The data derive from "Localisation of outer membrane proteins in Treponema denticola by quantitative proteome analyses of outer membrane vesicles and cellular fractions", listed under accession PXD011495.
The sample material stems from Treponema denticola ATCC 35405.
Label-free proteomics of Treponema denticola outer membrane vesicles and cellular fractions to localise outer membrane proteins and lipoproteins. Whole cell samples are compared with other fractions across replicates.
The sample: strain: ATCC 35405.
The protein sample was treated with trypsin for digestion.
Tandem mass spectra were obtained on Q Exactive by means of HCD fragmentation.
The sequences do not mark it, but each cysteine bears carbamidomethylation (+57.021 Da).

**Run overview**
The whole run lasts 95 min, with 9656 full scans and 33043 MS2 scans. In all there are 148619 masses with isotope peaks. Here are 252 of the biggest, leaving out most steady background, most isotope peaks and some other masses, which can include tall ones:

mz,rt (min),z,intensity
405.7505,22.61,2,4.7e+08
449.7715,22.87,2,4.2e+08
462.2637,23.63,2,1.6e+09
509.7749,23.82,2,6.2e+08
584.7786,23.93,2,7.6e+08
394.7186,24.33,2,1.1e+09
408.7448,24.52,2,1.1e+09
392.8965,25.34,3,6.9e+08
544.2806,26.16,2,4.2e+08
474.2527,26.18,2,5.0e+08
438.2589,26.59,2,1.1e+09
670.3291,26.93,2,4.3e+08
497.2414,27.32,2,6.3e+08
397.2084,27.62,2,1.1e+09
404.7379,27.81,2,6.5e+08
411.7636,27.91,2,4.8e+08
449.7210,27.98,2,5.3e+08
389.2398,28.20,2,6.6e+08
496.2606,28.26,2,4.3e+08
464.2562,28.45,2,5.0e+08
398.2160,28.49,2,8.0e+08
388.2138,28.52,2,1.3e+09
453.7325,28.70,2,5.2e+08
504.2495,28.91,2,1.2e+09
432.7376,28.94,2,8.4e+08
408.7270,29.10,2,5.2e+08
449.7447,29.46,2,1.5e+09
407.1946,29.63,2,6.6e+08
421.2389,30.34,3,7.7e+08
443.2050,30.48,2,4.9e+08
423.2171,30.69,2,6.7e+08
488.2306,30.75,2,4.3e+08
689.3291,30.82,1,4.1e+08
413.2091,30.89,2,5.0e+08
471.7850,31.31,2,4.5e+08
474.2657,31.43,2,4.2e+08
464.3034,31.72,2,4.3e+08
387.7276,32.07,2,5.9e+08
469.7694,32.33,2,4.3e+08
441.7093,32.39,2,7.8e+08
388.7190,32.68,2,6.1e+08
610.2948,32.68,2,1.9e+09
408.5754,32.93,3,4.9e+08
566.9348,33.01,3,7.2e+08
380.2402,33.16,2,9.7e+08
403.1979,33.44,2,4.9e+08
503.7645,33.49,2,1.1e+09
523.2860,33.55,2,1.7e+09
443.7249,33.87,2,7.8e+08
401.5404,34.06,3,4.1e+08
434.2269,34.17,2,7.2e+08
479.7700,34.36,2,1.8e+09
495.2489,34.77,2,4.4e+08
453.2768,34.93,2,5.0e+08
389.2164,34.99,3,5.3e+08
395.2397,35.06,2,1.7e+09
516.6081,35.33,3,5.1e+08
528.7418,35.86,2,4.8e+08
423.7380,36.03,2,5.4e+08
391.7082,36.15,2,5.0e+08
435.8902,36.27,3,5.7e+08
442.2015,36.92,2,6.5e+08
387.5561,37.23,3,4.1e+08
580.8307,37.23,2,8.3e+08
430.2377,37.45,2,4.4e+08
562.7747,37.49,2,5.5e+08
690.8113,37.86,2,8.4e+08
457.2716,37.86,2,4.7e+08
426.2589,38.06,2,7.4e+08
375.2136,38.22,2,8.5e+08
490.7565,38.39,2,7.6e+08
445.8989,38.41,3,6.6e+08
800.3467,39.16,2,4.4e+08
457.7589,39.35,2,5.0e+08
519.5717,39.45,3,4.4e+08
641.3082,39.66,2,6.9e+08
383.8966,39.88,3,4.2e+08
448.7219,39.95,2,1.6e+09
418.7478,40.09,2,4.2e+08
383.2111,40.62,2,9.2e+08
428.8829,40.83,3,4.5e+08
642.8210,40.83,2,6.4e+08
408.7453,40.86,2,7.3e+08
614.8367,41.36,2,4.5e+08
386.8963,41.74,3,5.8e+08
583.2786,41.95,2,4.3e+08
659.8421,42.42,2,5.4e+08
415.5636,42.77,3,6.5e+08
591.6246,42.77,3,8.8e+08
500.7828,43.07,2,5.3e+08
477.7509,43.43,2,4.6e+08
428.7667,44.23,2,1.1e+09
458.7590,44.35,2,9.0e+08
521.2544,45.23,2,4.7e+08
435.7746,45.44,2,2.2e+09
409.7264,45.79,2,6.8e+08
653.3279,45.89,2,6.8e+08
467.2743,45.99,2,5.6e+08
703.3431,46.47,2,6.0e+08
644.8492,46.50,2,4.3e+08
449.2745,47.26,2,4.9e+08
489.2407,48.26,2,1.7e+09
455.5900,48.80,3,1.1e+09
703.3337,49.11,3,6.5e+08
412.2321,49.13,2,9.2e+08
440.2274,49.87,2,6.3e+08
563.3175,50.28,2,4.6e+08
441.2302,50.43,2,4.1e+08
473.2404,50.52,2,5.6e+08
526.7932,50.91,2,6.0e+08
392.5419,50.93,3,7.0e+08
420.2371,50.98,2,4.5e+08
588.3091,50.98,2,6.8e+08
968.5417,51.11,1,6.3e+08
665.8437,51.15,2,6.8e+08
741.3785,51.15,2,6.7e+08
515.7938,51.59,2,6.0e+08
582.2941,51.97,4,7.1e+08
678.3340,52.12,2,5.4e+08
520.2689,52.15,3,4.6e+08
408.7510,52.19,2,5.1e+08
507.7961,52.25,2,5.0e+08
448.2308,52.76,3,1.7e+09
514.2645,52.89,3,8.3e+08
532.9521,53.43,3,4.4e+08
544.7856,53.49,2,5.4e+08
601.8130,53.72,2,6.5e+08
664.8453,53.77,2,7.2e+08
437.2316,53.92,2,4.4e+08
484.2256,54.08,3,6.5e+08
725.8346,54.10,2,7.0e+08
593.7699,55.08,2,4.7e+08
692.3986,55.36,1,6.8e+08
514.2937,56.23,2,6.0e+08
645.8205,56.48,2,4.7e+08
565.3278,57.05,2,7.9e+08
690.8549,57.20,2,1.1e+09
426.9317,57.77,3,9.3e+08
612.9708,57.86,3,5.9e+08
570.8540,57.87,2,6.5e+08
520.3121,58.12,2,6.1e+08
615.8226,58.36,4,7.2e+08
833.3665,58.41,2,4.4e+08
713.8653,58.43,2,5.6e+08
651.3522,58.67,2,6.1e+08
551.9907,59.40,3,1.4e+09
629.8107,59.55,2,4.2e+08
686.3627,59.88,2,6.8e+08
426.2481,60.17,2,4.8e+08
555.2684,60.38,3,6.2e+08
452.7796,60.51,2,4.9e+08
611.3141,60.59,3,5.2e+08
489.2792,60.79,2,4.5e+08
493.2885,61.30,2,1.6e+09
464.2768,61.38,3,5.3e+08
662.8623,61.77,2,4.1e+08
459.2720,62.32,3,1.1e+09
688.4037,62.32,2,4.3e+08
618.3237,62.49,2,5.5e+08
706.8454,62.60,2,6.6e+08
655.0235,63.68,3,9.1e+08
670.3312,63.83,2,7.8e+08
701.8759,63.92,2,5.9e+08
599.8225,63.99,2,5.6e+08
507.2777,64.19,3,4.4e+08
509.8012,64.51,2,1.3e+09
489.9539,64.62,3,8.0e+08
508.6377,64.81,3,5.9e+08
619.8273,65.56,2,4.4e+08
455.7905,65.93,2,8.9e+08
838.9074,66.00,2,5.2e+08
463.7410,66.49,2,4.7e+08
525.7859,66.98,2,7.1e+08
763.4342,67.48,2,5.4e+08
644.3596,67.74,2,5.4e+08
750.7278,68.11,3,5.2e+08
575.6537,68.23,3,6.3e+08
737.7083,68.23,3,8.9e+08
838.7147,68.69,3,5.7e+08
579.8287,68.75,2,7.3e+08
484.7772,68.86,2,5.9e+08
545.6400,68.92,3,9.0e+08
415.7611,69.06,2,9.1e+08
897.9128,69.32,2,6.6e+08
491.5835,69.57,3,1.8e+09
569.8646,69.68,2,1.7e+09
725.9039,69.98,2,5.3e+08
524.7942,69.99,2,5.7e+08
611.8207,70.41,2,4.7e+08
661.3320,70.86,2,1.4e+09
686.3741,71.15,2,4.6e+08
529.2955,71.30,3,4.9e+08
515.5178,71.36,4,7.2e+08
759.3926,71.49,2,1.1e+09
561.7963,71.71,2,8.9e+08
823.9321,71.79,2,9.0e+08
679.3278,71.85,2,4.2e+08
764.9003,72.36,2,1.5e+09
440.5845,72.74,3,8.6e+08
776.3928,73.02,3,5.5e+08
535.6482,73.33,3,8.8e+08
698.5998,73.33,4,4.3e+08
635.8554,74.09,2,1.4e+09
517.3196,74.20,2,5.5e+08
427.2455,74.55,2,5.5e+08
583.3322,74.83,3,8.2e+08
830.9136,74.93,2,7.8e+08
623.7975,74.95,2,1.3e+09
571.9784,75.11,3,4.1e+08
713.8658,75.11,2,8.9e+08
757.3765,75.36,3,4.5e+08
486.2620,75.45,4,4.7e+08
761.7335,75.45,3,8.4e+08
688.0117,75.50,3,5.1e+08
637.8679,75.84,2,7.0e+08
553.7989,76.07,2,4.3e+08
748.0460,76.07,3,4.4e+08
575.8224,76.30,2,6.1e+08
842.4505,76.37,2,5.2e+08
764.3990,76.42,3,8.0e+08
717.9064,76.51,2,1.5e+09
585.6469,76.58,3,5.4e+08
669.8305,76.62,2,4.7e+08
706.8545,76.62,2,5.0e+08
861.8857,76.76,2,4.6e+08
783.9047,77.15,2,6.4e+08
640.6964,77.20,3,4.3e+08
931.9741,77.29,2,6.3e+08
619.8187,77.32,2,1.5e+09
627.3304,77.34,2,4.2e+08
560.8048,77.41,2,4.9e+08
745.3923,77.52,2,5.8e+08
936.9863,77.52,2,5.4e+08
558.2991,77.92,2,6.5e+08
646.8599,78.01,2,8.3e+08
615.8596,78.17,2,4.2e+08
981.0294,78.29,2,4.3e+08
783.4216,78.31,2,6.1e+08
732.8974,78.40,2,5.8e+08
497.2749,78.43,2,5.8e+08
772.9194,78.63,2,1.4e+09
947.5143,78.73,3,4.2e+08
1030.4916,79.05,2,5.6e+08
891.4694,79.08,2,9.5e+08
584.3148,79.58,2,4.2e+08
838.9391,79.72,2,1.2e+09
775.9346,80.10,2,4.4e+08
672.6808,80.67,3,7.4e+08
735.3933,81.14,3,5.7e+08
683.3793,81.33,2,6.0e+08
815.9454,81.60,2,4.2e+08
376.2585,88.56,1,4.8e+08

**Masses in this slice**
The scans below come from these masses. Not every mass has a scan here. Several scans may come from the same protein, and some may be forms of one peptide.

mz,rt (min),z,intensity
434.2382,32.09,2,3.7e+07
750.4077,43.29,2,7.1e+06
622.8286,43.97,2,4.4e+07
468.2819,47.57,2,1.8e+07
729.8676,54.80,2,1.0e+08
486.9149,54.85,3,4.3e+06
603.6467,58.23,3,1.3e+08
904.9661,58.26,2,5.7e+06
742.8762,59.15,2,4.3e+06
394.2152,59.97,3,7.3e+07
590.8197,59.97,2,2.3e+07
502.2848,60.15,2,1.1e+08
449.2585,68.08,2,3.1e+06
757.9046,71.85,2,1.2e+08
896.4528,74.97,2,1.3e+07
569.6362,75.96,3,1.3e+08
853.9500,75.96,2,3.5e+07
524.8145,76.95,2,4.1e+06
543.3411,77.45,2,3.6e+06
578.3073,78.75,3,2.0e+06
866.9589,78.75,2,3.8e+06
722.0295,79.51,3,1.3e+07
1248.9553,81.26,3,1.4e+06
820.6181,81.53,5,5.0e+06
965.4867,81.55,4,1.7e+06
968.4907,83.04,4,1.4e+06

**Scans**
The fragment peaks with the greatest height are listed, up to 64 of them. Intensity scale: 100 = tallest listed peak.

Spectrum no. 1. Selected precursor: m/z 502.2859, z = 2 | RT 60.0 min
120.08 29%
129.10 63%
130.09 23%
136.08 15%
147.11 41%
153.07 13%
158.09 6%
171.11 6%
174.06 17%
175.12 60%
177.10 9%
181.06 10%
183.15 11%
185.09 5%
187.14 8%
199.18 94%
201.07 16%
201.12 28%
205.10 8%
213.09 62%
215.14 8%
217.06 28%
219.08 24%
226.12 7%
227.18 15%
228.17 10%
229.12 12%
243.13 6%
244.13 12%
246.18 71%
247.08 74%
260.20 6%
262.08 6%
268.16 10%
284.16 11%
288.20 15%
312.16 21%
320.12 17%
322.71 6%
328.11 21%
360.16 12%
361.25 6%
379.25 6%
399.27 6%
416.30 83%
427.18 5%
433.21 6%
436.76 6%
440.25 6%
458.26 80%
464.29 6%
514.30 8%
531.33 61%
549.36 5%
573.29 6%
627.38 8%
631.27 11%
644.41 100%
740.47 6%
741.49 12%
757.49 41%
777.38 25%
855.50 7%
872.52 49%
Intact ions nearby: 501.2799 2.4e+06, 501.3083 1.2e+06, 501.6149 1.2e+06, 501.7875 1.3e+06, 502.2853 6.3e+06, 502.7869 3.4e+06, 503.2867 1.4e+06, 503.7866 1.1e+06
Sequence: MDILDKLR 99%
From: Pyridoxal 5'-phosphate synthase subunit PdxS (pdxS, Q73QI7)
Matched peaks: 158.09 y1-17; 175.12 y1; 219.08 a2; 247.08 b2; 288.20 y2; 322.71 y5^2; 360.16 b3; 379.25 y6^2; 399.27 y3-17; 416.30 y3; 436.76 y7^2; 514.30 y4-17; 531.33 y4; 627.38 y5-17; 644.41 y5; 740.47 y6-17; 757.49 y6; 855.50 y7-17; 872.52 y7

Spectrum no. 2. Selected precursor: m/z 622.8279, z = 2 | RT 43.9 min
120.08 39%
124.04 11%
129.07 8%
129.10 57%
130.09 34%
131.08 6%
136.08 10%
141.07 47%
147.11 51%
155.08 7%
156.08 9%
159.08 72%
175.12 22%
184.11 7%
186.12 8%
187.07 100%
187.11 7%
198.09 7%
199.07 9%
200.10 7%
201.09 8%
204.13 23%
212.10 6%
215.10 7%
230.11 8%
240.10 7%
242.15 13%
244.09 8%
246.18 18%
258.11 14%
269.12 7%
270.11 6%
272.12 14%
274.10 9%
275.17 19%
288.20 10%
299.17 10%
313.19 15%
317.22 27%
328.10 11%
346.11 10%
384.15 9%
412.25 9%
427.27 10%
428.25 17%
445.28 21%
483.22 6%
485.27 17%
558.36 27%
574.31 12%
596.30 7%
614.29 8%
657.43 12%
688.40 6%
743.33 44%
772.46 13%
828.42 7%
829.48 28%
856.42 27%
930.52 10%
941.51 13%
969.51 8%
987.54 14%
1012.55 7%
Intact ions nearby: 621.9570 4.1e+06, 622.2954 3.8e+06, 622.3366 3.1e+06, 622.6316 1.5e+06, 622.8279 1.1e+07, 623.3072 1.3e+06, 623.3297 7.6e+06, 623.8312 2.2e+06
Sequence: GEAGTGDVIQAVK 99%
From: Pyridoxal 5'-phosphate synthase subunit PdxS (pdxS, Q73QI7)
Matched peaks: 129.07 internal-AG; 129.10 y1-18; 130.09 y1-17; 147.11 y1; 159.08 a2; 187.07 b2; 187.11 internal-DV-28; 200.10 internal-QA; 201.09 internal-EA; 215.10 internal-DV; 230.11 a3; 240.10 b3-18; 242.15 internal-IQ; 246.18 y2; 258.11 b3; 272.12 internal-GDV; 274.10 internal-TGD; 299.17 internal-QAV; 313.19 internal-IQA; 317.22 y3; 412.25 internal-VIQA; 427.27 y4-18; 428.25 y4-17; 445.28 y4; 485.27 y10-18^2; 558.36 y5; 657.43 y6; 772.46 y7; 829.48 y8; 930.52 y9; 987.54 y10

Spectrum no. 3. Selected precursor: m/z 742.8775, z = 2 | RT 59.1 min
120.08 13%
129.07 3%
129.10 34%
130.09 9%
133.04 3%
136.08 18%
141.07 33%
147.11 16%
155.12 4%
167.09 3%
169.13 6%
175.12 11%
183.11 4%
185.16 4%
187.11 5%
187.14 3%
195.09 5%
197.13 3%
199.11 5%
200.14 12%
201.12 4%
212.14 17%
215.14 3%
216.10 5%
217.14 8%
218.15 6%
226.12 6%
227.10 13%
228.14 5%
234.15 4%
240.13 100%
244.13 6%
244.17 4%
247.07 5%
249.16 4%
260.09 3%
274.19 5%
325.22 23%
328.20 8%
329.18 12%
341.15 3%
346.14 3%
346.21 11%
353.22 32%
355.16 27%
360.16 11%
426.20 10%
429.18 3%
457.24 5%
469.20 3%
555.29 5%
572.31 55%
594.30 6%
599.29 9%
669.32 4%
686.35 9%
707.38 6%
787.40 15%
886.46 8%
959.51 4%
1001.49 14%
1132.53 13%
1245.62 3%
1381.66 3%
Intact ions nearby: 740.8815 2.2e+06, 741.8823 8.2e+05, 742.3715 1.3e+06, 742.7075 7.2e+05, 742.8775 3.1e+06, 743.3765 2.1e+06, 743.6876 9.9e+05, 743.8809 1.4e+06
Sequence: (+26.02)-GGVIMDVTNPEQAK 90%
From: Pyridoxal 5'-phosphate synthase subunit PdxS (pdxS, Q73QI7)
Matched peaks: 129.10 y1-18; 130.09 y1-17; 141.07 b2; 147.11 y1; 199.11 internal-PE-28; 200.14 y2-18; 201.12 y2-17; 212.14 a3; 216.10 internal-TN; 218.15 y2; 227.10 internal-PE; 240.13 b3; 247.07 internal-MD; 325.22 a4; 328.20 y3-18; 329.18 y3-17; 341.15 internal-NPE; 346.14 internal-MDV; 346.21 y3; 353.22 b4; 355.16 internal-PEQ; 360.16 internal-IMD; 426.20 internal-PEQA; 457.24 y4-18; 469.20 internal-NPEQ; 572.31 y5; 599.29 b6; 669.32 y6-17; 686.35 y6; 787.40 y7; 886.46 y8; 1001.49 y9; 1132.53 y10; 1245.62 y11

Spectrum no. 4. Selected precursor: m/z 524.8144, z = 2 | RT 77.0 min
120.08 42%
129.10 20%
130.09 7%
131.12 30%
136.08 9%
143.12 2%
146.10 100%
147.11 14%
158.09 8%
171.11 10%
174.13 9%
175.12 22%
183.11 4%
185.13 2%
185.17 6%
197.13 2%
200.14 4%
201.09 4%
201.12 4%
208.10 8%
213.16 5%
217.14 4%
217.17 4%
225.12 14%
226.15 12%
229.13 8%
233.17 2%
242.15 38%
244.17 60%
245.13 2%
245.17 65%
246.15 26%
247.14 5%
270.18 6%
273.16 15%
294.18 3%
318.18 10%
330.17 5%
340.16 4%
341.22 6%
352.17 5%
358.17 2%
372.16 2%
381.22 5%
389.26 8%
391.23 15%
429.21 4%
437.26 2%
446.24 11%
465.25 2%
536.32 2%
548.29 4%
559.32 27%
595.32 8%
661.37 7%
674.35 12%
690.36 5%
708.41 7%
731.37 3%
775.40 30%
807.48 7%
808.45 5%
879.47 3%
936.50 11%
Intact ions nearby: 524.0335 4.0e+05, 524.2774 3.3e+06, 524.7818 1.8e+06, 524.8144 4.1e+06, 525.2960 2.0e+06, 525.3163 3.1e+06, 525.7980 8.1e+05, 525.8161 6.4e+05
Sequence: LQVLGFFPK 99%
From: Cobyrinic acid a,c-diamide synthase, putative (TDE_2658, Q73JB7)
Matched peaks: 120.08 immonium F; 129.10 y1-18; 130.09 y1-17; 147.11 y1; 225.12 b2-17; 226.15 y2-18; 242.15 b2; 244.17 y2; 270.18 internal-VLG; 318.18 internal-LGF; 341.22 b3; 352.17 internal-GFF; 391.23 y3; 465.25 internal-LGFF; 595.32 y5; 708.41 y6; 807.48 y7

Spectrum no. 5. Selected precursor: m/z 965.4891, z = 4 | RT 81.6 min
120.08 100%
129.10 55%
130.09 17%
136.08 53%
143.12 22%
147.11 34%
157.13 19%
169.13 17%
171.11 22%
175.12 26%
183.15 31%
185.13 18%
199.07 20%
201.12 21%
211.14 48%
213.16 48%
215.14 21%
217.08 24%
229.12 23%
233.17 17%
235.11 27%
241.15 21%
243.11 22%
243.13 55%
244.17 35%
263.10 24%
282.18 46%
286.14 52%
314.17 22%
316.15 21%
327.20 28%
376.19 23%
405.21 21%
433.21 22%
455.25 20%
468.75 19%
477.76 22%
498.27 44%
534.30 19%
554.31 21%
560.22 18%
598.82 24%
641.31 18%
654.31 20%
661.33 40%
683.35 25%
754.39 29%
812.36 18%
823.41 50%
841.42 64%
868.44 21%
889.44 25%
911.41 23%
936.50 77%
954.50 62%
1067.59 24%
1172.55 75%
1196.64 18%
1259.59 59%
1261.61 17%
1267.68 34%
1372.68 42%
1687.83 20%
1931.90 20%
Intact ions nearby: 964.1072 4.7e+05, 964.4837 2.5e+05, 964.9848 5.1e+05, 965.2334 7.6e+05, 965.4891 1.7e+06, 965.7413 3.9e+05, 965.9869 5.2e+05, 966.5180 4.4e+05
Sequence: IGHFVEASILEAIGIDFIDESEVLSPADEVYHVDK via the M+2 peak 99%
From: Pyridoxal 5'-phosphate synthase subunit PdxS (pdxS, Q73QI7)
Matched peaks: 120.08 immonium F; 129.10 y1-18; 130.09 y1-17; 136.08 immonium Y; 143.12 a2; 147.11 y1; 157.13 internal-AI-28; 171.11 b2; 185.13 internal-AI; 199.07 internal-ES-18; 201.12 internal-SI; 213.16 internal-VL; 215.14 internal-LE-28; 217.08 internal-ES; 229.12 internal-VE; 235.11 internal-DF-28; 243.13 internal-LE; 263.10 internal-DF; 286.14 internal-GID; 314.17 internal-LEA; 316.15 internal-SEV; 376.19 internal-FVE; 433.21 internal-GIDF; 455.25 b4; 468.75 b9-18^2; 477.76 b9^2; 498.27 y4; 534.30 b10^2; 554.31 b5; 598.82 b11^2; 661.33 y5; 683.35 b6; 754.39 b7; 823.41 b8-18; 841.42 b8; 889.44 y7; 936.50 b9-18; 954.50 b9; 1067.59 b10; 1172.55 y10; 1196.64 b11; 1259.59 y11; 1267.68 b12; 1372.68 y12; 1687.83 y15; 1931.90 y17

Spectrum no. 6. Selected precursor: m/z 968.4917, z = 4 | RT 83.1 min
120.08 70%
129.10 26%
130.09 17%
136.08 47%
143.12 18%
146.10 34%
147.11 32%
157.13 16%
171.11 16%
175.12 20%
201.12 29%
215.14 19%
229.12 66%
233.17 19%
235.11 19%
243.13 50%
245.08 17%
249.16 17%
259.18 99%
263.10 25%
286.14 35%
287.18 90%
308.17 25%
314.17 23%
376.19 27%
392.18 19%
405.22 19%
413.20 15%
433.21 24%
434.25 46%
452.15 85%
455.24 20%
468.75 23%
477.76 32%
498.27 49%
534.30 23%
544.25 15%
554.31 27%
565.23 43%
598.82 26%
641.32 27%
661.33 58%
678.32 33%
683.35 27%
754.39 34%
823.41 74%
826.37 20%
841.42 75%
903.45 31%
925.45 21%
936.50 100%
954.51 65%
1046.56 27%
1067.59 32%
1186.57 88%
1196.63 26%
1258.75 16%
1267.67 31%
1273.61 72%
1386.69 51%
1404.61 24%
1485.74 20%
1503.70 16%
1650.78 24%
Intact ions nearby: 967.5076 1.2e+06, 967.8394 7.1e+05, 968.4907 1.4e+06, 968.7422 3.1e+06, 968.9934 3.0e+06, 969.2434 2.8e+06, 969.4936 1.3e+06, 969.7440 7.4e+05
Sequence: IGHFVEASILEAIGIDFIDESEVLSPADE(+14.02)VYHVDK 85%
From: Pyridoxal 5'-phosphate synthase subunit PdxS (pdxS, Q73QI7)
Matched peaks: 120.08 immonium F; 129.10 y1-18; 130.09 y1-17; 136.08 immonium Y; 143.12 a2; 147.11 y1; 171.11 b2; 201.12 internal-SI; 215.14 internal-LE-28; 229.12 internal-VE; 235.11 internal-DF-28; 243.13 internal-LE; 245.08 internal-DE; 263.10 internal-DF; 286.14 internal-GID; 308.17 b3; 314.17 internal-LEA; 376.19 internal-FVE; 433.21 internal-GIDF; 455.24 b4; 468.75 b9-18^2; 477.76 b9^2; 498.27 y4; 534.30 b10^2; 554.31 b5; 598.82 b11^2; 661.33 y5; 683.35 b6; 754.39 b7; 823.41 b8-18; 841.42 b8; 936.50 b9-18; 954.51 b9; 1067.59 b10; 1186.57 y10; 1196.63 b11; 1267.67 b12; 1273.61 y11; 1386.69 y12

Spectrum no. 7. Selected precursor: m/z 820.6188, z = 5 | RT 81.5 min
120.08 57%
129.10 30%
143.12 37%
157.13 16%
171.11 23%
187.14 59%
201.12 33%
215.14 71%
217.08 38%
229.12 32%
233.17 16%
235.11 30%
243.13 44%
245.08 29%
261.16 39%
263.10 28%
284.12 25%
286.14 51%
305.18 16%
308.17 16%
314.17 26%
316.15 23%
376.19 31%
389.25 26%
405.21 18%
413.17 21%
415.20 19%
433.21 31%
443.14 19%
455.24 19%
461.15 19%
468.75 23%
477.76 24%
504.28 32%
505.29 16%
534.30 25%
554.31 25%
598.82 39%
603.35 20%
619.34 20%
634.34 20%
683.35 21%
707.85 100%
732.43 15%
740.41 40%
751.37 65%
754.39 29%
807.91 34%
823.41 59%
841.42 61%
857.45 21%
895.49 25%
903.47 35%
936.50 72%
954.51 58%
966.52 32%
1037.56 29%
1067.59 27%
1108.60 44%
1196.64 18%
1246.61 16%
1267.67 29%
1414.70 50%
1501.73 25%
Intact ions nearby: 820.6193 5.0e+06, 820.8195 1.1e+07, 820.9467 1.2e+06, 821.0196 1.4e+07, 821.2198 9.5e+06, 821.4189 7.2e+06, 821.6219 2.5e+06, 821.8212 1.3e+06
Relative to scan 6, the neutral mass is about 228.12 Da heavier. The peaks in common include that scan's b8, b9, b9^2, b10, b10^2, b11, b11^2 and b12. Moved by the same mass: scan 6's y10 to 1414.70 (y12 here), y11 to 1501.73 (y13 here).
Sequence: IGHFVEASILEAIGIDFIDESEVLSPADEVYHVDKNK 99%
From: Pyridoxal 5'-phosphate synthase subunit PdxS (pdxS, Q73QI7)
Matched peaks: 120.08 immonium F; 129.10 y1-18; 143.12 a2; 171.11 b2; 201.12 internal-SI; 215.14 internal-LE-28; 217.08 internal-ES; 229.12 internal-VE; 235.11 internal-DF-28; 243.13 internal-LE; 245.08 internal-DE; 261.16 y2; 263.10 internal-DF; 284.12 internal-PAD; 286.14 internal-GID; 308.17 b3; 314.17 internal-LEA; 316.15 internal-SEV; 376.19 internal-FVE; 389.25 y3; 413.17 internal-PADE; 433.21 internal-GIDF; 455.24 b4; 461.15 internal-DESE; 468.75 b9-18^2; 477.76 b9^2; 504.28 y4; 534.30 b10^2; 554.31 b5; 598.82 b11^2; 603.35 y5; 634.34 b12^2; 683.35 b6; 707.85 y12^2; 740.41 y6; 751.37 y13^2; 754.39 b7; 807.91 y14^2; 823.41 b8-18; 841.42 b8; 857.45 y15^2; 903.47 y7; 936.50 b9-18; 954.51 b9; 1067.59 b10; 1196.64 b11; 1246.61 y10; 1267.67 b12; 1414.70 y12; 1501.73 y13

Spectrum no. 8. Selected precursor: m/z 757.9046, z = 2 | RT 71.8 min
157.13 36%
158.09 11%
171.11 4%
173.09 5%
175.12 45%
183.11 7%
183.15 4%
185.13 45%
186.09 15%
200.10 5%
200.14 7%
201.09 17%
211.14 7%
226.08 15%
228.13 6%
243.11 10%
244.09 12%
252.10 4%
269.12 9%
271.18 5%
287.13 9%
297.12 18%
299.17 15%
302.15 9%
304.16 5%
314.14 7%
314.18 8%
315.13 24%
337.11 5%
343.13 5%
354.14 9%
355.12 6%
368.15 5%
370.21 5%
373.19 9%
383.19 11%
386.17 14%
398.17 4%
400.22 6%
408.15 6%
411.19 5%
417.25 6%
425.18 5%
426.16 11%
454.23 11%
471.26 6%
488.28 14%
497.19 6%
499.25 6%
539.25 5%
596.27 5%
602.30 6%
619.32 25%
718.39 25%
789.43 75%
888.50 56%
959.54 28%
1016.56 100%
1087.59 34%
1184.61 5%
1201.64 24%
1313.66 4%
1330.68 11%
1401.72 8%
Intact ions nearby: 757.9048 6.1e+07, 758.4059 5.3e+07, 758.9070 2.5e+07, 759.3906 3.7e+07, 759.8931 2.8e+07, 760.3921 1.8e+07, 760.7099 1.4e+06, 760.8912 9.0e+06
Sequence: IAENAGAVAVMALER 99%
From: Pyridoxal 5'-phosphate synthase subunit PdxS (pdxS, Q73QI7)
Matched peaks: 157.13 a2; 158.09 y1-17; 171.11 internal-AV; 173.09 internal-AE-28; 175.12 y1; 185.13 b2; 186.09 internal-NA; 200.10 internal-AGA; 201.09 internal-AE; 226.08 internal-EN-18; 228.13 internal-GAV; 243.11 internal-NAG; 244.09 internal-EN; 287.13 y2-17; 297.12 internal-AEN-18; 299.17 internal-AGAV; 302.15 internal-AVM; 304.16 y2; 315.13 internal-AEN; 373.19 internal-AVMA; 386.17 internal-AENA; 400.22 y3-17; 411.19 b4-17; 417.25 y3; 471.26 y4-17; 488.28 y4; 499.25 b5; 539.25 b6-17; 602.30 y5-17; 619.32 y5; 718.39 y6; 789.43 y7; 888.50 y8; 959.54 y9; 1016.56 y10; 1087.59 y11; 1184.61 y12-17; 1201.64 y12; 1313.66 y13-17; 1330.68 y13; 1401.72 y14

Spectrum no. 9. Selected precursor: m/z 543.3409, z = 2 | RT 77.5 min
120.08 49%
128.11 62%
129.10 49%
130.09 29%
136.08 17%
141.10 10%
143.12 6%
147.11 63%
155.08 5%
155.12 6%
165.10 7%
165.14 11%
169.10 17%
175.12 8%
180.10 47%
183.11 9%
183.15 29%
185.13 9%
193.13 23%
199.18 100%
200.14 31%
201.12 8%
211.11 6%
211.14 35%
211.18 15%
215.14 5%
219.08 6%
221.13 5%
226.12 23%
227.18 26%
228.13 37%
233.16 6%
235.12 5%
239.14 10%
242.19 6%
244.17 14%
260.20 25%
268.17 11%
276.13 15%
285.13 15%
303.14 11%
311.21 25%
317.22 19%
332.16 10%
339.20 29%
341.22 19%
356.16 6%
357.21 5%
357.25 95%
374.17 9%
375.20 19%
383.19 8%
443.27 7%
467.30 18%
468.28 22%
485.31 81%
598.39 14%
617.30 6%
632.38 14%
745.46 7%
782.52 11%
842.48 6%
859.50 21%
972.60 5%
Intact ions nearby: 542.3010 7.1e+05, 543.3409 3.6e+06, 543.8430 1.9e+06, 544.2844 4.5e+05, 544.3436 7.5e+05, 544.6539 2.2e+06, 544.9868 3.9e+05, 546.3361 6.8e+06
Sequence: LLNLFQPLK 99%
From: Cobyrinic acid a,c-diamide synthase, putative (TDE_2658, Q73JB7)
Matched peaks: 120.08 immonium F; 129.10 y1-18; 130.09 y1-17; 147.11 y1; 183.15 internal-PL-28; 199.18 a2; 200.14 internal-LN-28; 211.14 internal-PL; 226.12 internal-QP; 227.18 b2; 228.13 internal-LN; 242.19 y2-18; 260.20 y2; 276.13 internal-FQ; 339.20 internal-QPL; 341.22 b3; 357.25 y3; 375.20 internal-NLF; 467.30 y4-18; 468.28 y4-17; 485.31 y4; 632.38 y5; 745.46 y6; 842.48 y7-17; 859.50 y7

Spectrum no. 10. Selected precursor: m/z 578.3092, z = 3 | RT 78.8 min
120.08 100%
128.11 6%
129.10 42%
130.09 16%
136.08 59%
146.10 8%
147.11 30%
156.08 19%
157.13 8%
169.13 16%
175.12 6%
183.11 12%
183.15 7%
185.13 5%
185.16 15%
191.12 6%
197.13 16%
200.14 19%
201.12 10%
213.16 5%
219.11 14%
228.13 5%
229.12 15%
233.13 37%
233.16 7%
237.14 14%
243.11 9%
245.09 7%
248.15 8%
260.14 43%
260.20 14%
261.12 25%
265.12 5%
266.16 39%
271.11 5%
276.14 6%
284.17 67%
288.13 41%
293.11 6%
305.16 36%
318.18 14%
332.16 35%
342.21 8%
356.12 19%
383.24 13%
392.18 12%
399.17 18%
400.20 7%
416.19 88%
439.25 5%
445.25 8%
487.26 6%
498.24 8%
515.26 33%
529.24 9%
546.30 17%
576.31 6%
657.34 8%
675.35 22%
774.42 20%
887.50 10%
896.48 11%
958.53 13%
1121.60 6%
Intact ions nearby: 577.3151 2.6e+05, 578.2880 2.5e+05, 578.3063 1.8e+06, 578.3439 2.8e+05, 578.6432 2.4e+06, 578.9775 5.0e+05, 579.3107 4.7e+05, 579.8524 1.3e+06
Sequence: (+26.02)-NFQVPYALVEYVHK 65%
From: Pyridoxal 5'-phosphate synthase subunit PdxS (pdxS, Q73QI7), if the peptide is right
Matched peaks: 120.08 immonium F; 129.10 y1-18; 130.09 y1-17; 136.08 immonium Y; 147.11 y1; 157.13 internal-AL-28; 169.13 internal-VP-28; 185.13 internal-AL; 185.16 internal-LV-28; 197.13 internal-VP; 200.14 internal-QV-28; 201.12 internal-VE-28; 213.16 internal-LV; 228.13 internal-QV; 229.12 internal-VE; 233.13 internal-PY-28; 237.14 internal-VH; 260.14 a2; 261.12 internal-PY; 265.12 internal-EY-28; 266.16 y2-18; 271.11 b2-17; 276.14 internal-FQ; 284.17 y2; 288.13 b2; 293.11 internal-EY; 332.16 internal-PYA; 342.21 internal-LVE; 383.24 y3; 392.18 internal-VEY; 399.17 b3-17; 416.19 b3; 445.25 internal-PYAL; 487.26 a4; 498.24 b4-17; 515.26 b4; 529.24 internal-EYVH; 546.30 y4; 657.34 y5-18; 675.35 y5; 774.42 y6; 887.50 y7; 958.53 y8; 1121.60 y9

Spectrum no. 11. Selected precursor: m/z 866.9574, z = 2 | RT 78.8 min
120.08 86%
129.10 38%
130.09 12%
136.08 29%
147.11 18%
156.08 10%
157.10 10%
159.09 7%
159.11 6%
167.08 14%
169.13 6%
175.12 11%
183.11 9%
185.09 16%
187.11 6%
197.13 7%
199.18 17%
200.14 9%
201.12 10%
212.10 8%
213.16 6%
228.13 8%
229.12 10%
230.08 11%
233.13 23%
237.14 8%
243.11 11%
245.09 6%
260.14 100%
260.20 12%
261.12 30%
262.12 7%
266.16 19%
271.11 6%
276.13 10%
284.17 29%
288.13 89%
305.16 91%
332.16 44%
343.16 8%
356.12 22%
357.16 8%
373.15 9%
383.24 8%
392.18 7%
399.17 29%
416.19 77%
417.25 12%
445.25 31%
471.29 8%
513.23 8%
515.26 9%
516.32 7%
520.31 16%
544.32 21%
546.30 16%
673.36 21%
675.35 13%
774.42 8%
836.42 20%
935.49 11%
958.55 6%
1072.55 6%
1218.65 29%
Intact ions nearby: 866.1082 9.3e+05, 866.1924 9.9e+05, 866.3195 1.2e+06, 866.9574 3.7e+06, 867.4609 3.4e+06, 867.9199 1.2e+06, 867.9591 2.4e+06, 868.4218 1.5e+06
Sequence: (+26.02)-NFQVPYALVEYVHK 80%
From: Pyridoxal 5'-phosphate synthase subunit PdxS (pdxS, Q73QI7), if the peptide is right
Matched peaks: 120.08 immonium F; 129.10 y1-18; 130.09 y1-17; 136.08 immonium Y; 147.11 y1; 169.13 internal-VP-28; 197.13 internal-VP; 200.14 internal-QV-28; 201.12 internal-VE-28; 213.16 internal-LV; 228.13 internal-QV; 229.12 internal-VE; 233.13 internal-PY-28; 237.14 internal-VH; 260.14 a2; 261.12 internal-PY; 266.16 y2-18; 271.11 b2-17; 276.13 internal-FQ; 284.17 y2; 288.13 b2; 332.16 internal-PYA; 383.24 y3; 392.18 internal-VEY; 399.17 b3-17; 416.19 b3; 445.25 internal-PYAL; 515.26 b4; 544.32 internal-PYALV; 546.30 y4; 673.36 internal-PYALVE; 675.35 y5; 774.42 y6; 958.55 y8; 1218.65 y10

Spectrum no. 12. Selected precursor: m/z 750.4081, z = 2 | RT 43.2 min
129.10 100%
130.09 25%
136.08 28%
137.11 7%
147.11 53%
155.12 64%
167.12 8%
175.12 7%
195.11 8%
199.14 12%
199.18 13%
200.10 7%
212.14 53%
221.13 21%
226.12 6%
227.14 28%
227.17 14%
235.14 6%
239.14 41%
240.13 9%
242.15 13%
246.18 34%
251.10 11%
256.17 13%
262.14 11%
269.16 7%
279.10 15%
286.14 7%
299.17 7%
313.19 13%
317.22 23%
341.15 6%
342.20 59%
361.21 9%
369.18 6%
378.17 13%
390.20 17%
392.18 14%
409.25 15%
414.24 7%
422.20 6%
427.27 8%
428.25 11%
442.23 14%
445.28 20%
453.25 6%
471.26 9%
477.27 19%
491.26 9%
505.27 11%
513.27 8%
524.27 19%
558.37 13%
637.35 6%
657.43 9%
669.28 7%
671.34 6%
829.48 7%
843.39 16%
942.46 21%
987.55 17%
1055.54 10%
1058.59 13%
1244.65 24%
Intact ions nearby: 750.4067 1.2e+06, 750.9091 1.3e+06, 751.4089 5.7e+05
Compared with scan 2, the neutral mass is about 255.16 Da heavier. Recurring here: scan 2's y1, y2, y3, y4, y5, y6, y8 and y10. Moved by the same mass: that scan's b2 to 442.23 (b4 here), b3 to 513.27 (b5 here).
Sequence: (+26.02)-TKGEAGTGDVIQAVK 85%
From: Pyridoxal 5'-phosphate synthase subunit PdxS (pdxS, Q73QI7)
Matched peaks: 129.10 y1-18; 130.09 y1-17; 147.11 y1; 239.14 b2-17; 246.18 y2; 256.17 b2; 299.17 internal-QAV; 313.19 b3; 317.22 y3; 414.24 a4; 422.20 b9^2; 427.27 y4-18; 428.25 y4-17; 442.23 b4; 445.28 y4; 513.27 b5; 558.37 y5; 657.43 y6; 671.34 b7; 829.48 y8; 843.39 b9; 942.46 b10; 987.55 y10; 1055.54 b11; 1058.59 y11; 1244.65 y13

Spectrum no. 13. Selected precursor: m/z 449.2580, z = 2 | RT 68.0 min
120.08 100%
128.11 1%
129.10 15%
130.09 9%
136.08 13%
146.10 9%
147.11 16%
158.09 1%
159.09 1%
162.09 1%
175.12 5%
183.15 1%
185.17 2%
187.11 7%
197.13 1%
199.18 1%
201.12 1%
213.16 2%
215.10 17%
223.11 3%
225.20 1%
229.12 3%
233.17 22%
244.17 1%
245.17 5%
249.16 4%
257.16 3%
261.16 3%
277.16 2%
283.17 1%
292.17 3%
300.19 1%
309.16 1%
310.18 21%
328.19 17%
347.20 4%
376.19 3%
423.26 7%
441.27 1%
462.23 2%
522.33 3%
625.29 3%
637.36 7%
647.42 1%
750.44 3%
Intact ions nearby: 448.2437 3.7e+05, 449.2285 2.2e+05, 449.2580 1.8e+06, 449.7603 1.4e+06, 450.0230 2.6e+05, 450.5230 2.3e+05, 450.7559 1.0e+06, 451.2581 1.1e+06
Sequence: FLDVLYK 99%
From: Cobyrinic acid a,c-diamide synthase, putative (TDE_2658, Q73JB7)
Matched peaks: 120.08 immonium F; 129.10 y1-18; 130.09 y1-17; 136.08 immonium Y; 147.11 y1; 185.17 internal-VL-28; 187.11 internal-DV-28; 201.12 internal-LD-28; 213.16 internal-VL; 215.10 internal-DV; 229.12 internal-LD; 233.17 a2; 249.16 internal-LY-28; 261.16 b2; 277.16 internal-LY; 292.17 y2-18; 310.18 y2; 328.19 internal-LDV; 376.19 b3; 423.26 y3; 441.27 internal-LDVL; 522.33 y4; 637.36 y5; 750.44 y6

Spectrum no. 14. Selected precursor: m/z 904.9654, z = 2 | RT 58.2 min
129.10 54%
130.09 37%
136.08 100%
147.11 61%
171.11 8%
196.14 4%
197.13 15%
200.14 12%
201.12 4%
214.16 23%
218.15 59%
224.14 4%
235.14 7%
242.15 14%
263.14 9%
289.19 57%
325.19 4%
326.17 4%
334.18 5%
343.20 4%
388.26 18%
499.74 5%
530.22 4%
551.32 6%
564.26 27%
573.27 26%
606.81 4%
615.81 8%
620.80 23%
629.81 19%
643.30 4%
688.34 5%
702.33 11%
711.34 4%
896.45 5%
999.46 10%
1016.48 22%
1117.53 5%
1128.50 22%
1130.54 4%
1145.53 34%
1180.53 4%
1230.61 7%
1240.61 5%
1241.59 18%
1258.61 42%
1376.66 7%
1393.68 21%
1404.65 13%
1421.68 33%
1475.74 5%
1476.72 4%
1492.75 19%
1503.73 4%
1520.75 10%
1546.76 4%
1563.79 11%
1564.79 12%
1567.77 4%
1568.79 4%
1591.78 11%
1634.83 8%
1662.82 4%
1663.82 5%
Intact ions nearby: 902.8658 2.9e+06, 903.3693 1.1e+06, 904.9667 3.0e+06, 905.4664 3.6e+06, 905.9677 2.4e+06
Sequence: QLTCLREDELYVAAK 99%
From: Pyridoxal 5'-phosphate synthase subunit PdxS (pdxS, Q73QI7)
Matched peaks: 129.10 y1-18; 130.09 y1-17; 136.08 immonium Y; 147.11 y1; 171.11 internal-VA; 200.14 y2-18; 201.12 y2-17; 214.16 a2; 218.15 y2; 224.14 b2-18; 235.14 internal-YV-28; 242.15 b2; 263.14 internal-YV; 289.19 y3; 325.19 b3-18; 326.17 b3-17; 334.18 internal-YVA; 343.20 b3; 388.26 y4; 499.74 b8-18^2; 530.22 internal-REDE; 551.32 y5; 564.26 b9-18^2; 573.27 b9^2; 620.80 b10-18^2; 629.81 b10^2; 702.33 b11-18^2; 711.34 b11^2; 896.45 prec-17^2; 999.46 b8-17; 1016.48 b8; 1117.53 a9; 1128.50 b9-17; 1145.53 b9; 1230.61 a10; 1240.61 b10-18; 1241.59 b10-17; 1258.61 b10; 1393.68 a11; 1404.65 b11-17; 1421.68 b11; 1492.75 a12; 1503.73 b12-17; 1520.75 b12; 1563.79 a13; 1564.79 a13+i; 1567.77 y13; 1568.79 y13+i; 1591.78 b13; 1634.83 a14; 1662.82 b14; 1663.82 b14+i

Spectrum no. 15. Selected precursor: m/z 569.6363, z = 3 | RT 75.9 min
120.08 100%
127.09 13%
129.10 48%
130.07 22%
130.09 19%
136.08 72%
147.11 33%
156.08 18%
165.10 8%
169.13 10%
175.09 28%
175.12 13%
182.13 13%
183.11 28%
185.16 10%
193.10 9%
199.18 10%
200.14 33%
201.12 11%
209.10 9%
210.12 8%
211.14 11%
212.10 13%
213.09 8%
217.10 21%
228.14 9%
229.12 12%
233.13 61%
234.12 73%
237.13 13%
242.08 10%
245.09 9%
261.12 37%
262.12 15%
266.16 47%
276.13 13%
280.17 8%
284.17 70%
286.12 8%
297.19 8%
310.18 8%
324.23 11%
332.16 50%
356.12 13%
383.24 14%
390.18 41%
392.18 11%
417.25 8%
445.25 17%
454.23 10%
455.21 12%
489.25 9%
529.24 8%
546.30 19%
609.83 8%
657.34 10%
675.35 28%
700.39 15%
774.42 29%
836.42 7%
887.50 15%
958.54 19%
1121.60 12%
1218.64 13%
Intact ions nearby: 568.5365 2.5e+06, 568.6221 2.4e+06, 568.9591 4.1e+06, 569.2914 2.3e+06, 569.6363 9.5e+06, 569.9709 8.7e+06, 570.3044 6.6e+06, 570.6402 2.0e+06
Sequence: NFQVPYALVEYVHK 99%
From: Pyridoxal 5'-phosphate synthase subunit PdxS (pdxS, Q73QI7)
Matched peaks: 120.08 immonium F; 129.10 y1-18; 130.09 y1-17; 136.08 immonium Y; 147.11 y1; 200.14 internal-QV-28; 201.12 internal-VE-28; 228.14 internal-QV; 229.12 internal-VE; 233.13 internal-PY-28; 234.12 a2; 237.13 internal-VH; 245.09 b2-17; 261.12 internal-PY; 262.12 b2; 266.16 y2-18; 276.13 internal-FQ; 284.17 y2; 332.16 internal-PYA; 383.24 y3; 390.18 b3; 392.18 internal-VEY; 445.25 internal-PYAL; 489.25 b4; 529.24 internal-EYVH; 546.30 y4; 609.83 y10^2; 657.34 y5-18; 675.35 y5; 774.42 y6; 887.50 y7; 958.54 y8; 1121.60 y9; 1218.64 y10

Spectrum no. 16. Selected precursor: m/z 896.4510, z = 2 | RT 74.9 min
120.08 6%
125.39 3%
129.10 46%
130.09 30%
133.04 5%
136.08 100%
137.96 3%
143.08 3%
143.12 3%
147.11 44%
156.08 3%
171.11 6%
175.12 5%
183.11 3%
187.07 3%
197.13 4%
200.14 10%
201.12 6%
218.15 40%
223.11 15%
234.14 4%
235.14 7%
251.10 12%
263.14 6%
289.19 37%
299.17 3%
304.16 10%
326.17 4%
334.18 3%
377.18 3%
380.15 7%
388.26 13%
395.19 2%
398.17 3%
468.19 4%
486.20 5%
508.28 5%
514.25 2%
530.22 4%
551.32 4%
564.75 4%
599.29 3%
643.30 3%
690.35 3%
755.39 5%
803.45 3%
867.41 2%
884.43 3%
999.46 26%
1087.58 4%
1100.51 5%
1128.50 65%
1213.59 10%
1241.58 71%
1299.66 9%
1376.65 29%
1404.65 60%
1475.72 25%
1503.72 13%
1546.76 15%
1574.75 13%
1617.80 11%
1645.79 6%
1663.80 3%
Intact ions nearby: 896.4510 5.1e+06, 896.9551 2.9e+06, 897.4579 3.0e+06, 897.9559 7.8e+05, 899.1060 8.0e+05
Compared with scan 14, the neutral mass is about 17.03 Da lighter. Shared peaks include scan 14's y1, y2, y3, y4 and y5. Shifted by that mass, divided by the ion's charge: that scan's b3 to 326.17, b8 to 999.46, b9 to 1128.50, b9^2 to 564.75, b10 to 1241.58.
Sequence: (-17.03)-QLTCLREDELYVAAK 99%
From: Pyridoxal 5'-phosphate synthase subunit PdxS (pdxS, Q73QI7)
Matched peaks: 129.10 y1-18; 130.09 y1-17; 133.04 immonium C(cam); 136.08 immonium Y; 143.08 internal-AA; 143.12 internal-VA-28; 147.11 y1; 171.11 internal-VA; 197.13 a2; 200.14 y2-18; 201.12 y2-17; 218.15 y2; 235.14 internal-YV-28; 263.14 internal-YV; 289.19 y3; 326.17 b3; 334.18 internal-YVA; 388.26 y4; 468.19 b4-18; 486.20 b4; 530.22 internal-REDE; 551.32 y5; 564.75 b9^2; 599.29 b5; 755.39 b6; 867.41 b7-17; 884.43 b7; 999.46 b8; 1100.51 a9; 1128.50 b9; 1213.59 a10; 1241.58 b10; 1376.65 a11; 1404.65 b11; 1475.72 a12; 1503.72 b12; 1546.76 a13; 1574.75 b13; 1617.80 a14; 1645.79 b14

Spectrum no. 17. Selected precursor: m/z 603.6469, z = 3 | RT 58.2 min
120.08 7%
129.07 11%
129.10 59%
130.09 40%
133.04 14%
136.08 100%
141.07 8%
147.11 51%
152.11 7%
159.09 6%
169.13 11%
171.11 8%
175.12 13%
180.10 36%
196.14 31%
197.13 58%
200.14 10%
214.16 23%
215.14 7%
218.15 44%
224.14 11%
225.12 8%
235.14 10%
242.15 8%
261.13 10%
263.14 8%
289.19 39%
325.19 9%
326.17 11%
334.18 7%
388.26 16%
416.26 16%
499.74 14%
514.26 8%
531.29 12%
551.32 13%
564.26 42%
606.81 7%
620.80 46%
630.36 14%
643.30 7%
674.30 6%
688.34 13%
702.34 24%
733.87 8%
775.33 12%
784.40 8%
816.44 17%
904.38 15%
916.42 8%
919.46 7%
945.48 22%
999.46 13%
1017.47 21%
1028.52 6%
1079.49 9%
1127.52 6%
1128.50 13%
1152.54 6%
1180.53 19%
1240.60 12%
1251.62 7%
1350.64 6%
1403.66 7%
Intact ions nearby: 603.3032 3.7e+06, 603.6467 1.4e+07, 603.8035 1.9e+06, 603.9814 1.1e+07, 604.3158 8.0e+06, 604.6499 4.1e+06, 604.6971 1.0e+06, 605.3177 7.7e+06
The same neutral mass as scan 14, at another charge and at about the same time. Recurring here: that scan's b2, y1, y2, y3, y4 and y5.
Sequence: QLTCLREDELYVAAK 99%
From: Pyridoxal 5'-phosphate synthase subunit PdxS (pdxS, Q73QI7)
Matched peaks: 129.10 y1-18; 130.09 y1-17; 133.04 immonium C(cam); 136.08 immonium Y; 147.11 y1; 171.11 internal-VA; 197.13 internal-LT-18; 200.14 y2-18; 214.16 a2; 215.14 internal-LT; 218.15 y2; 224.14 b2-18; 225.12 b2-17; 235.14 internal-YV-28; 242.15 b2; 263.14 internal-YV; 289.19 y3; 325.19 b3-18; 326.17 b3-17; 334.18 internal-YVA; 388.26 y4; 499.74 b8-18^2; 514.26 internal-LRED; 551.32 y5; 564.26 b9-18^2; 620.80 b10-18^2; 702.34 b11-18^2; 733.87 y12^2; 784.40 y13^2; 999.46 b8-17; 1127.52 b9-18; 1128.50 b9-17; 1240.60 b10-18; 1403.66 b11-18

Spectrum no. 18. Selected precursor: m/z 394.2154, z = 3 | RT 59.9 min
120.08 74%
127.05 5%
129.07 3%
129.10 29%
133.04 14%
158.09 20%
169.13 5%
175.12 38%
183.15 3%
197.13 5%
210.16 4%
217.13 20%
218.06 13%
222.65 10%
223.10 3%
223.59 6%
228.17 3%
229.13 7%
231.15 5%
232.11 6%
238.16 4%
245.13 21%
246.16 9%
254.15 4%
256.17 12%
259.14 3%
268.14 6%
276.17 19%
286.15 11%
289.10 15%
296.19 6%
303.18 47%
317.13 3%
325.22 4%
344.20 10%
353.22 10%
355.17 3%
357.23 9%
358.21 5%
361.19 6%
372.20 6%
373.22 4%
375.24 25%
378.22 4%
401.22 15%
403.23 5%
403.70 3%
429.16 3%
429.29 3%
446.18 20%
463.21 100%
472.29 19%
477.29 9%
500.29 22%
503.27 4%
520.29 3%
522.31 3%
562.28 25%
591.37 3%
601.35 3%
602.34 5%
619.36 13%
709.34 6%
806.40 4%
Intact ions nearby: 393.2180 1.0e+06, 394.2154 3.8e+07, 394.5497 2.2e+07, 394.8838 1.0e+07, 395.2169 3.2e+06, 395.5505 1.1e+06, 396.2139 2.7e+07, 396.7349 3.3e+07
Sequence: FKVPFVCGAR 98%
From: Pyridoxal 5'-phosphate synthase subunit PdxS (pdxS, Q73QI7)
Matched peaks: 120.08 immonium F; 129.07 internal-GA; 133.04 immonium C(cam); 158.09 y1-17; 169.13 internal-VP-28; 175.12 y1; 197.13 internal-VP; 217.13 internal-PF-28; 218.06 internal-CG; 223.59 y4-17^2; 228.17 internal-KV; 229.13 y2-17; 232.11 y4^2; 245.13 internal-PF; 246.16 y2; 259.14 b2-17; 276.17 b2; 286.15 y3-17; 289.10 internal-CGA; 303.18 y3; 317.13 internal-VCG; 325.22 internal-KVP; 344.20 internal-VPF; 355.17 y6^2; 357.23 b3-18; 358.21 b3-17; 375.24 b3; 403.70 y7^2; 446.18 y4-17; 463.21 y4; 472.29 b4; 562.28 y5; 591.37 a5; 601.35 b5-18; 602.34 b5-17; 619.36 b5; 709.34 y6; 806.40 y7

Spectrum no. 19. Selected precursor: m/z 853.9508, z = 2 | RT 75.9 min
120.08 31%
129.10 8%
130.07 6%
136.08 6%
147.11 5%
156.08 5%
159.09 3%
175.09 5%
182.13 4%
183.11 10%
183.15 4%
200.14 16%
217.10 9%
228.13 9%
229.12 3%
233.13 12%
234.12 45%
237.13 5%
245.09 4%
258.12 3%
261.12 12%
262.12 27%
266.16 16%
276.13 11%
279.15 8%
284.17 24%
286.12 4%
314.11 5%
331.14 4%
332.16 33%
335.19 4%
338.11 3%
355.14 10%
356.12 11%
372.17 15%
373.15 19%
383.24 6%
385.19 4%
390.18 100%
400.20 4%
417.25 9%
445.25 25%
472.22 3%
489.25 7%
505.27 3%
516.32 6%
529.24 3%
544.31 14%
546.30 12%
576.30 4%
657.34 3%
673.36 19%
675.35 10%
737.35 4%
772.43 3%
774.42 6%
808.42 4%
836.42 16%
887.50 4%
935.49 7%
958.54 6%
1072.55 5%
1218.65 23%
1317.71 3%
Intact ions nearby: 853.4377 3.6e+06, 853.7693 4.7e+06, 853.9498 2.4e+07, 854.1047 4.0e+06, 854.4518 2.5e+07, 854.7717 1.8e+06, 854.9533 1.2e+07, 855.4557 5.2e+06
The same neutral mass as scan 15, in a different charge state and at about the same time. The peaks in common include that scan's y2, y3, y4, y5, y6, y7, y8 and y10.
Sequence: NFQVPYALVEYVHK 99%
From: Pyridoxal 5'-phosphate synthase subunit PdxS (pdxS, Q73QI7)
Matched peaks: 120.08 immonium F; 129.10 y1-18; 136.08 immonium Y; 147.11 y1; 200.14 internal-QV-28; 228.13 internal-QV; 229.12 internal-VE; 233.13 internal-PY-28; 234.12 a2; 237.13 internal-VH; 245.09 b2-17; 261.12 internal-PY; 262.12 b2; 266.16 y2-18; 276.13 internal-FQ; 284.17 y2; 332.16 internal-PYA; 372.17 b3-18; 373.15 b3-17; 383.24 y3; 390.18 b3; 400.20 internal-YVH; 445.25 internal-PYAL; 472.22 b4-17; 489.25 b4; 505.27 internal-LVEY; 529.24 internal-EYVH; 544.31 internal-PYALV; 546.30 y4; 657.34 y5-18; 673.36 internal-PYALVE; 675.35 y5; 774.42 y6; 887.50 y7; 958.54 y8; 1218.65 y10; 1317.71 y11

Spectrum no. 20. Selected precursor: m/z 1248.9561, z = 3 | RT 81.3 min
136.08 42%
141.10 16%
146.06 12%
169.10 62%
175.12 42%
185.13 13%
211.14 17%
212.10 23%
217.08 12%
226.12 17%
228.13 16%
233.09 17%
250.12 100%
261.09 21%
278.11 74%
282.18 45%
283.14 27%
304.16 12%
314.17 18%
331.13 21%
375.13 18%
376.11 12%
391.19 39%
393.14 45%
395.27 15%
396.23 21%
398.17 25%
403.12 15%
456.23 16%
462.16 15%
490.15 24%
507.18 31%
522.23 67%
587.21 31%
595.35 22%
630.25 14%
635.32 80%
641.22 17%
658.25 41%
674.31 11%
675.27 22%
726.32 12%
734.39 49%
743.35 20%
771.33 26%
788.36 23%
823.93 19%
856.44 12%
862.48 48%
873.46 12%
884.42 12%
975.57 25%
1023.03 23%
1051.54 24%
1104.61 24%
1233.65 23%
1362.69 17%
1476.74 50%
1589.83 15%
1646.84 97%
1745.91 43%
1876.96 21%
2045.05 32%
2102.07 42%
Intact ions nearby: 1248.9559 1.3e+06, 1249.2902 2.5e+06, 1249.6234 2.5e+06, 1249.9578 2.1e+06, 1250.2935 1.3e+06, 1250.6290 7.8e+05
Sequence: NYDNPAILAEVSENLGPAMVGINEEEIKVIMSER 99%
From: Pyridoxal 5'-phosphate synthase subunit PdxS (pdxS, Q73QI7)
Matched peaks: 136.08 immonium Y; 141.10 internal-PA-28; 169.10 internal-PA; 175.12 y1; 185.13 internal-AI; 212.10 internal-NP; 217.08 internal-SE; 226.12 internal-GPA; 228.13 internal-NL; 250.12 a2; 261.09 b2-17; 278.11 b2; 282.18 internal-PAI; 283.14 internal-NPA; 304.16 y2; 314.17 internal-LAE; 331.13 internal-SEN; 375.13 b3-18; 376.11 b3-17; 391.19 y3; 393.14 b3; 395.27 internal-PAIL; 396.23 internal-NPAI; 398.17 internal-DNPA; 456.23 internal-PAMVG; 490.15 b4-17; 507.18 b4; 522.23 y4; 587.21 b5-17; 595.35 internal-PAILAE; 635.32 y5; 658.25 b6-17; 675.27 b6; 734.39 y6; 771.33 b7-17; 788.36 b7; 823.93 y14^2; 862.48 y7; 873.46 y15^2; 884.42 b8-17; 975.57 y8; 1023.03 y18^2; 1051.54 y19^2; 1104.61 y9; 1233.65 y10; 1362.69 y11; 1476.74 y12; 1589.83 y13; 1646.84 y14; 1745.91 y15; 1876.96 y16; 2045.05 y18; 2102.07 y19

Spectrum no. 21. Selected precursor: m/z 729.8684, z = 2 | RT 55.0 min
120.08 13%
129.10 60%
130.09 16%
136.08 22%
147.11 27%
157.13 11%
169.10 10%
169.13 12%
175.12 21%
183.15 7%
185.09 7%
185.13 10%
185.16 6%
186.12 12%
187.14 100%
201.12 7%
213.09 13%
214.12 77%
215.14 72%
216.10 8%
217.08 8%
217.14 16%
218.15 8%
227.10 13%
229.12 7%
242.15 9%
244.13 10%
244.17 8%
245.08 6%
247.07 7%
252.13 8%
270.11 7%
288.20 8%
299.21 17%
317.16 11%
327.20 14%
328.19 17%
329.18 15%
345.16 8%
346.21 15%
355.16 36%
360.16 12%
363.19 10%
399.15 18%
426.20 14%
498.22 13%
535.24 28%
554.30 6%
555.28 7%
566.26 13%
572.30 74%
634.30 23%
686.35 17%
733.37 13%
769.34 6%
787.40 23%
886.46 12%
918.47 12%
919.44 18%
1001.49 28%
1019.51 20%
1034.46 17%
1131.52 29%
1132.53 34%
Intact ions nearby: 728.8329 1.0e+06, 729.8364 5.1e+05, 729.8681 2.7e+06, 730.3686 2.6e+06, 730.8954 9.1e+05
Relative to scan 3, the neutral mass is about 26.02 Da lighter. Shared peaks include scan 3's y2, y3, y5, y6, y7, y8, y9 and y10. Shifted by that mass: scan 3's b3 to 214.12, b4 to 327.20.
Sequence: GGVIMDVTNPEQAK 99%
From: Pyridoxal 5'-phosphate synthase subunit PdxS (pdxS, Q73QI7)
Matched peaks: 129.10 y1-18; 130.09 y1-17; 147.11 y1; 186.12 a3; 201.12 y2-17; 214.12 b3; 218.15 y2; 299.21 a4; 327.20 b4; 329.18 y3-17; 346.21 y3; 355.16 internal-PEQ; 360.16 internal-IMD; 426.20 internal-PEQA; 554.30 y5-18; 572.30 y5; 686.35 y6; 787.40 y7; 886.46 y8; 1001.49 y9; 1132.53 y10

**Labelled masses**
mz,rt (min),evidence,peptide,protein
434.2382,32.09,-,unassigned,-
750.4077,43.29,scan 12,(+26.02)-TKGEAGTGDVIQAVK,pdxS
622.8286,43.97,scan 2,GEAGTGDVIQAVK,pdxS
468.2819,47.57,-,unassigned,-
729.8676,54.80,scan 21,GGVIMDVTNPEQAK,pdxS
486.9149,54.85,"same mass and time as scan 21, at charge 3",GGVIMDVTNPEQAK,pdxS
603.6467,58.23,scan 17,QLTCLREDELYVAAK,pdxS
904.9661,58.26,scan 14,QLTCLREDELYVAAK,pdxS
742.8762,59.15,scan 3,(+26.02)-GGVIMDVTNPEQAK,pdxS
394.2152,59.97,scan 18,FKVPFVCGAR,pdxS
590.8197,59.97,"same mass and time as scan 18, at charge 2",FKVPFVCGAR,pdxS
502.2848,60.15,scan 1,MDILDKLR,pdxS
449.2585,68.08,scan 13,FLDVLYK,"Cobyrinic acid a,c-diamide synthase, putative (Q73JB7)"
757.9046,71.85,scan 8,IAENAGAVAVMALER,pdxS
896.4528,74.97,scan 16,(-17.03)-QLTCLREDELYVAAK,pdxS
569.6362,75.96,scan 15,NFQVPYALVEYVHK,pdxS
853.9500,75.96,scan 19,NFQVPYALVEYVHK,pdxS
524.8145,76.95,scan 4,LQVLGFFPK,"Cobyrinic acid a,c-diamide synthase, putative (Q73JB7)"
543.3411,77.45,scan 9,LLNLFQPLK,"Cobyrinic acid a,c-diamide synthase, putative (Q73JB7)"
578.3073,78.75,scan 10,(+26.02)-NFQVPYALVEYVHK (uncertain),"pdxS, if the peptide is right"
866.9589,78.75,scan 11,(+26.02)-NFQVPYALVEYVHK (uncertain),"pdxS, if the peptide is right"
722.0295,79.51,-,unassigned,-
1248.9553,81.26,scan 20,NYDNPAILAEVSENLGPAMVGINEEEIKVIMSER,pdxS
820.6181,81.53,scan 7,IGHFVEASILEAIGIDFIDESEVLSPADEVYHVDKNK,pdxS
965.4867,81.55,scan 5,IGHFVEASILEAIGIDFIDESEVLSPADEVYHVDK via the M+2 peak,pdxS
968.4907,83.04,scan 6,IGHFVEASILEAIGIDFIDESEVLSPADE(+14.02)VYHVDK,pdxS

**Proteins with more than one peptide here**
- Scans 1, 2, 3, 5, 6, 7, 8, 12, 14, 15, 16, 17, 18, 19, 20 and 21: 11 peptides of Pyridoxal 5'-phosphate synthase subunit PdxS (pdxS, Q73QI7). These scans cover residues 1-37, 74-120, 138-152, 163-191 and 247-280 of its 282 residues. Scans 10 and 11 may belong here too.
- Scans 4, 9 and 13: 3 peptides of Cobyrinic acid a,c-diamide synthase, putative (TDE_2658, Q73JB7). These scans cover residues 166-174, 198-204 and 215-223 of its 429 residues.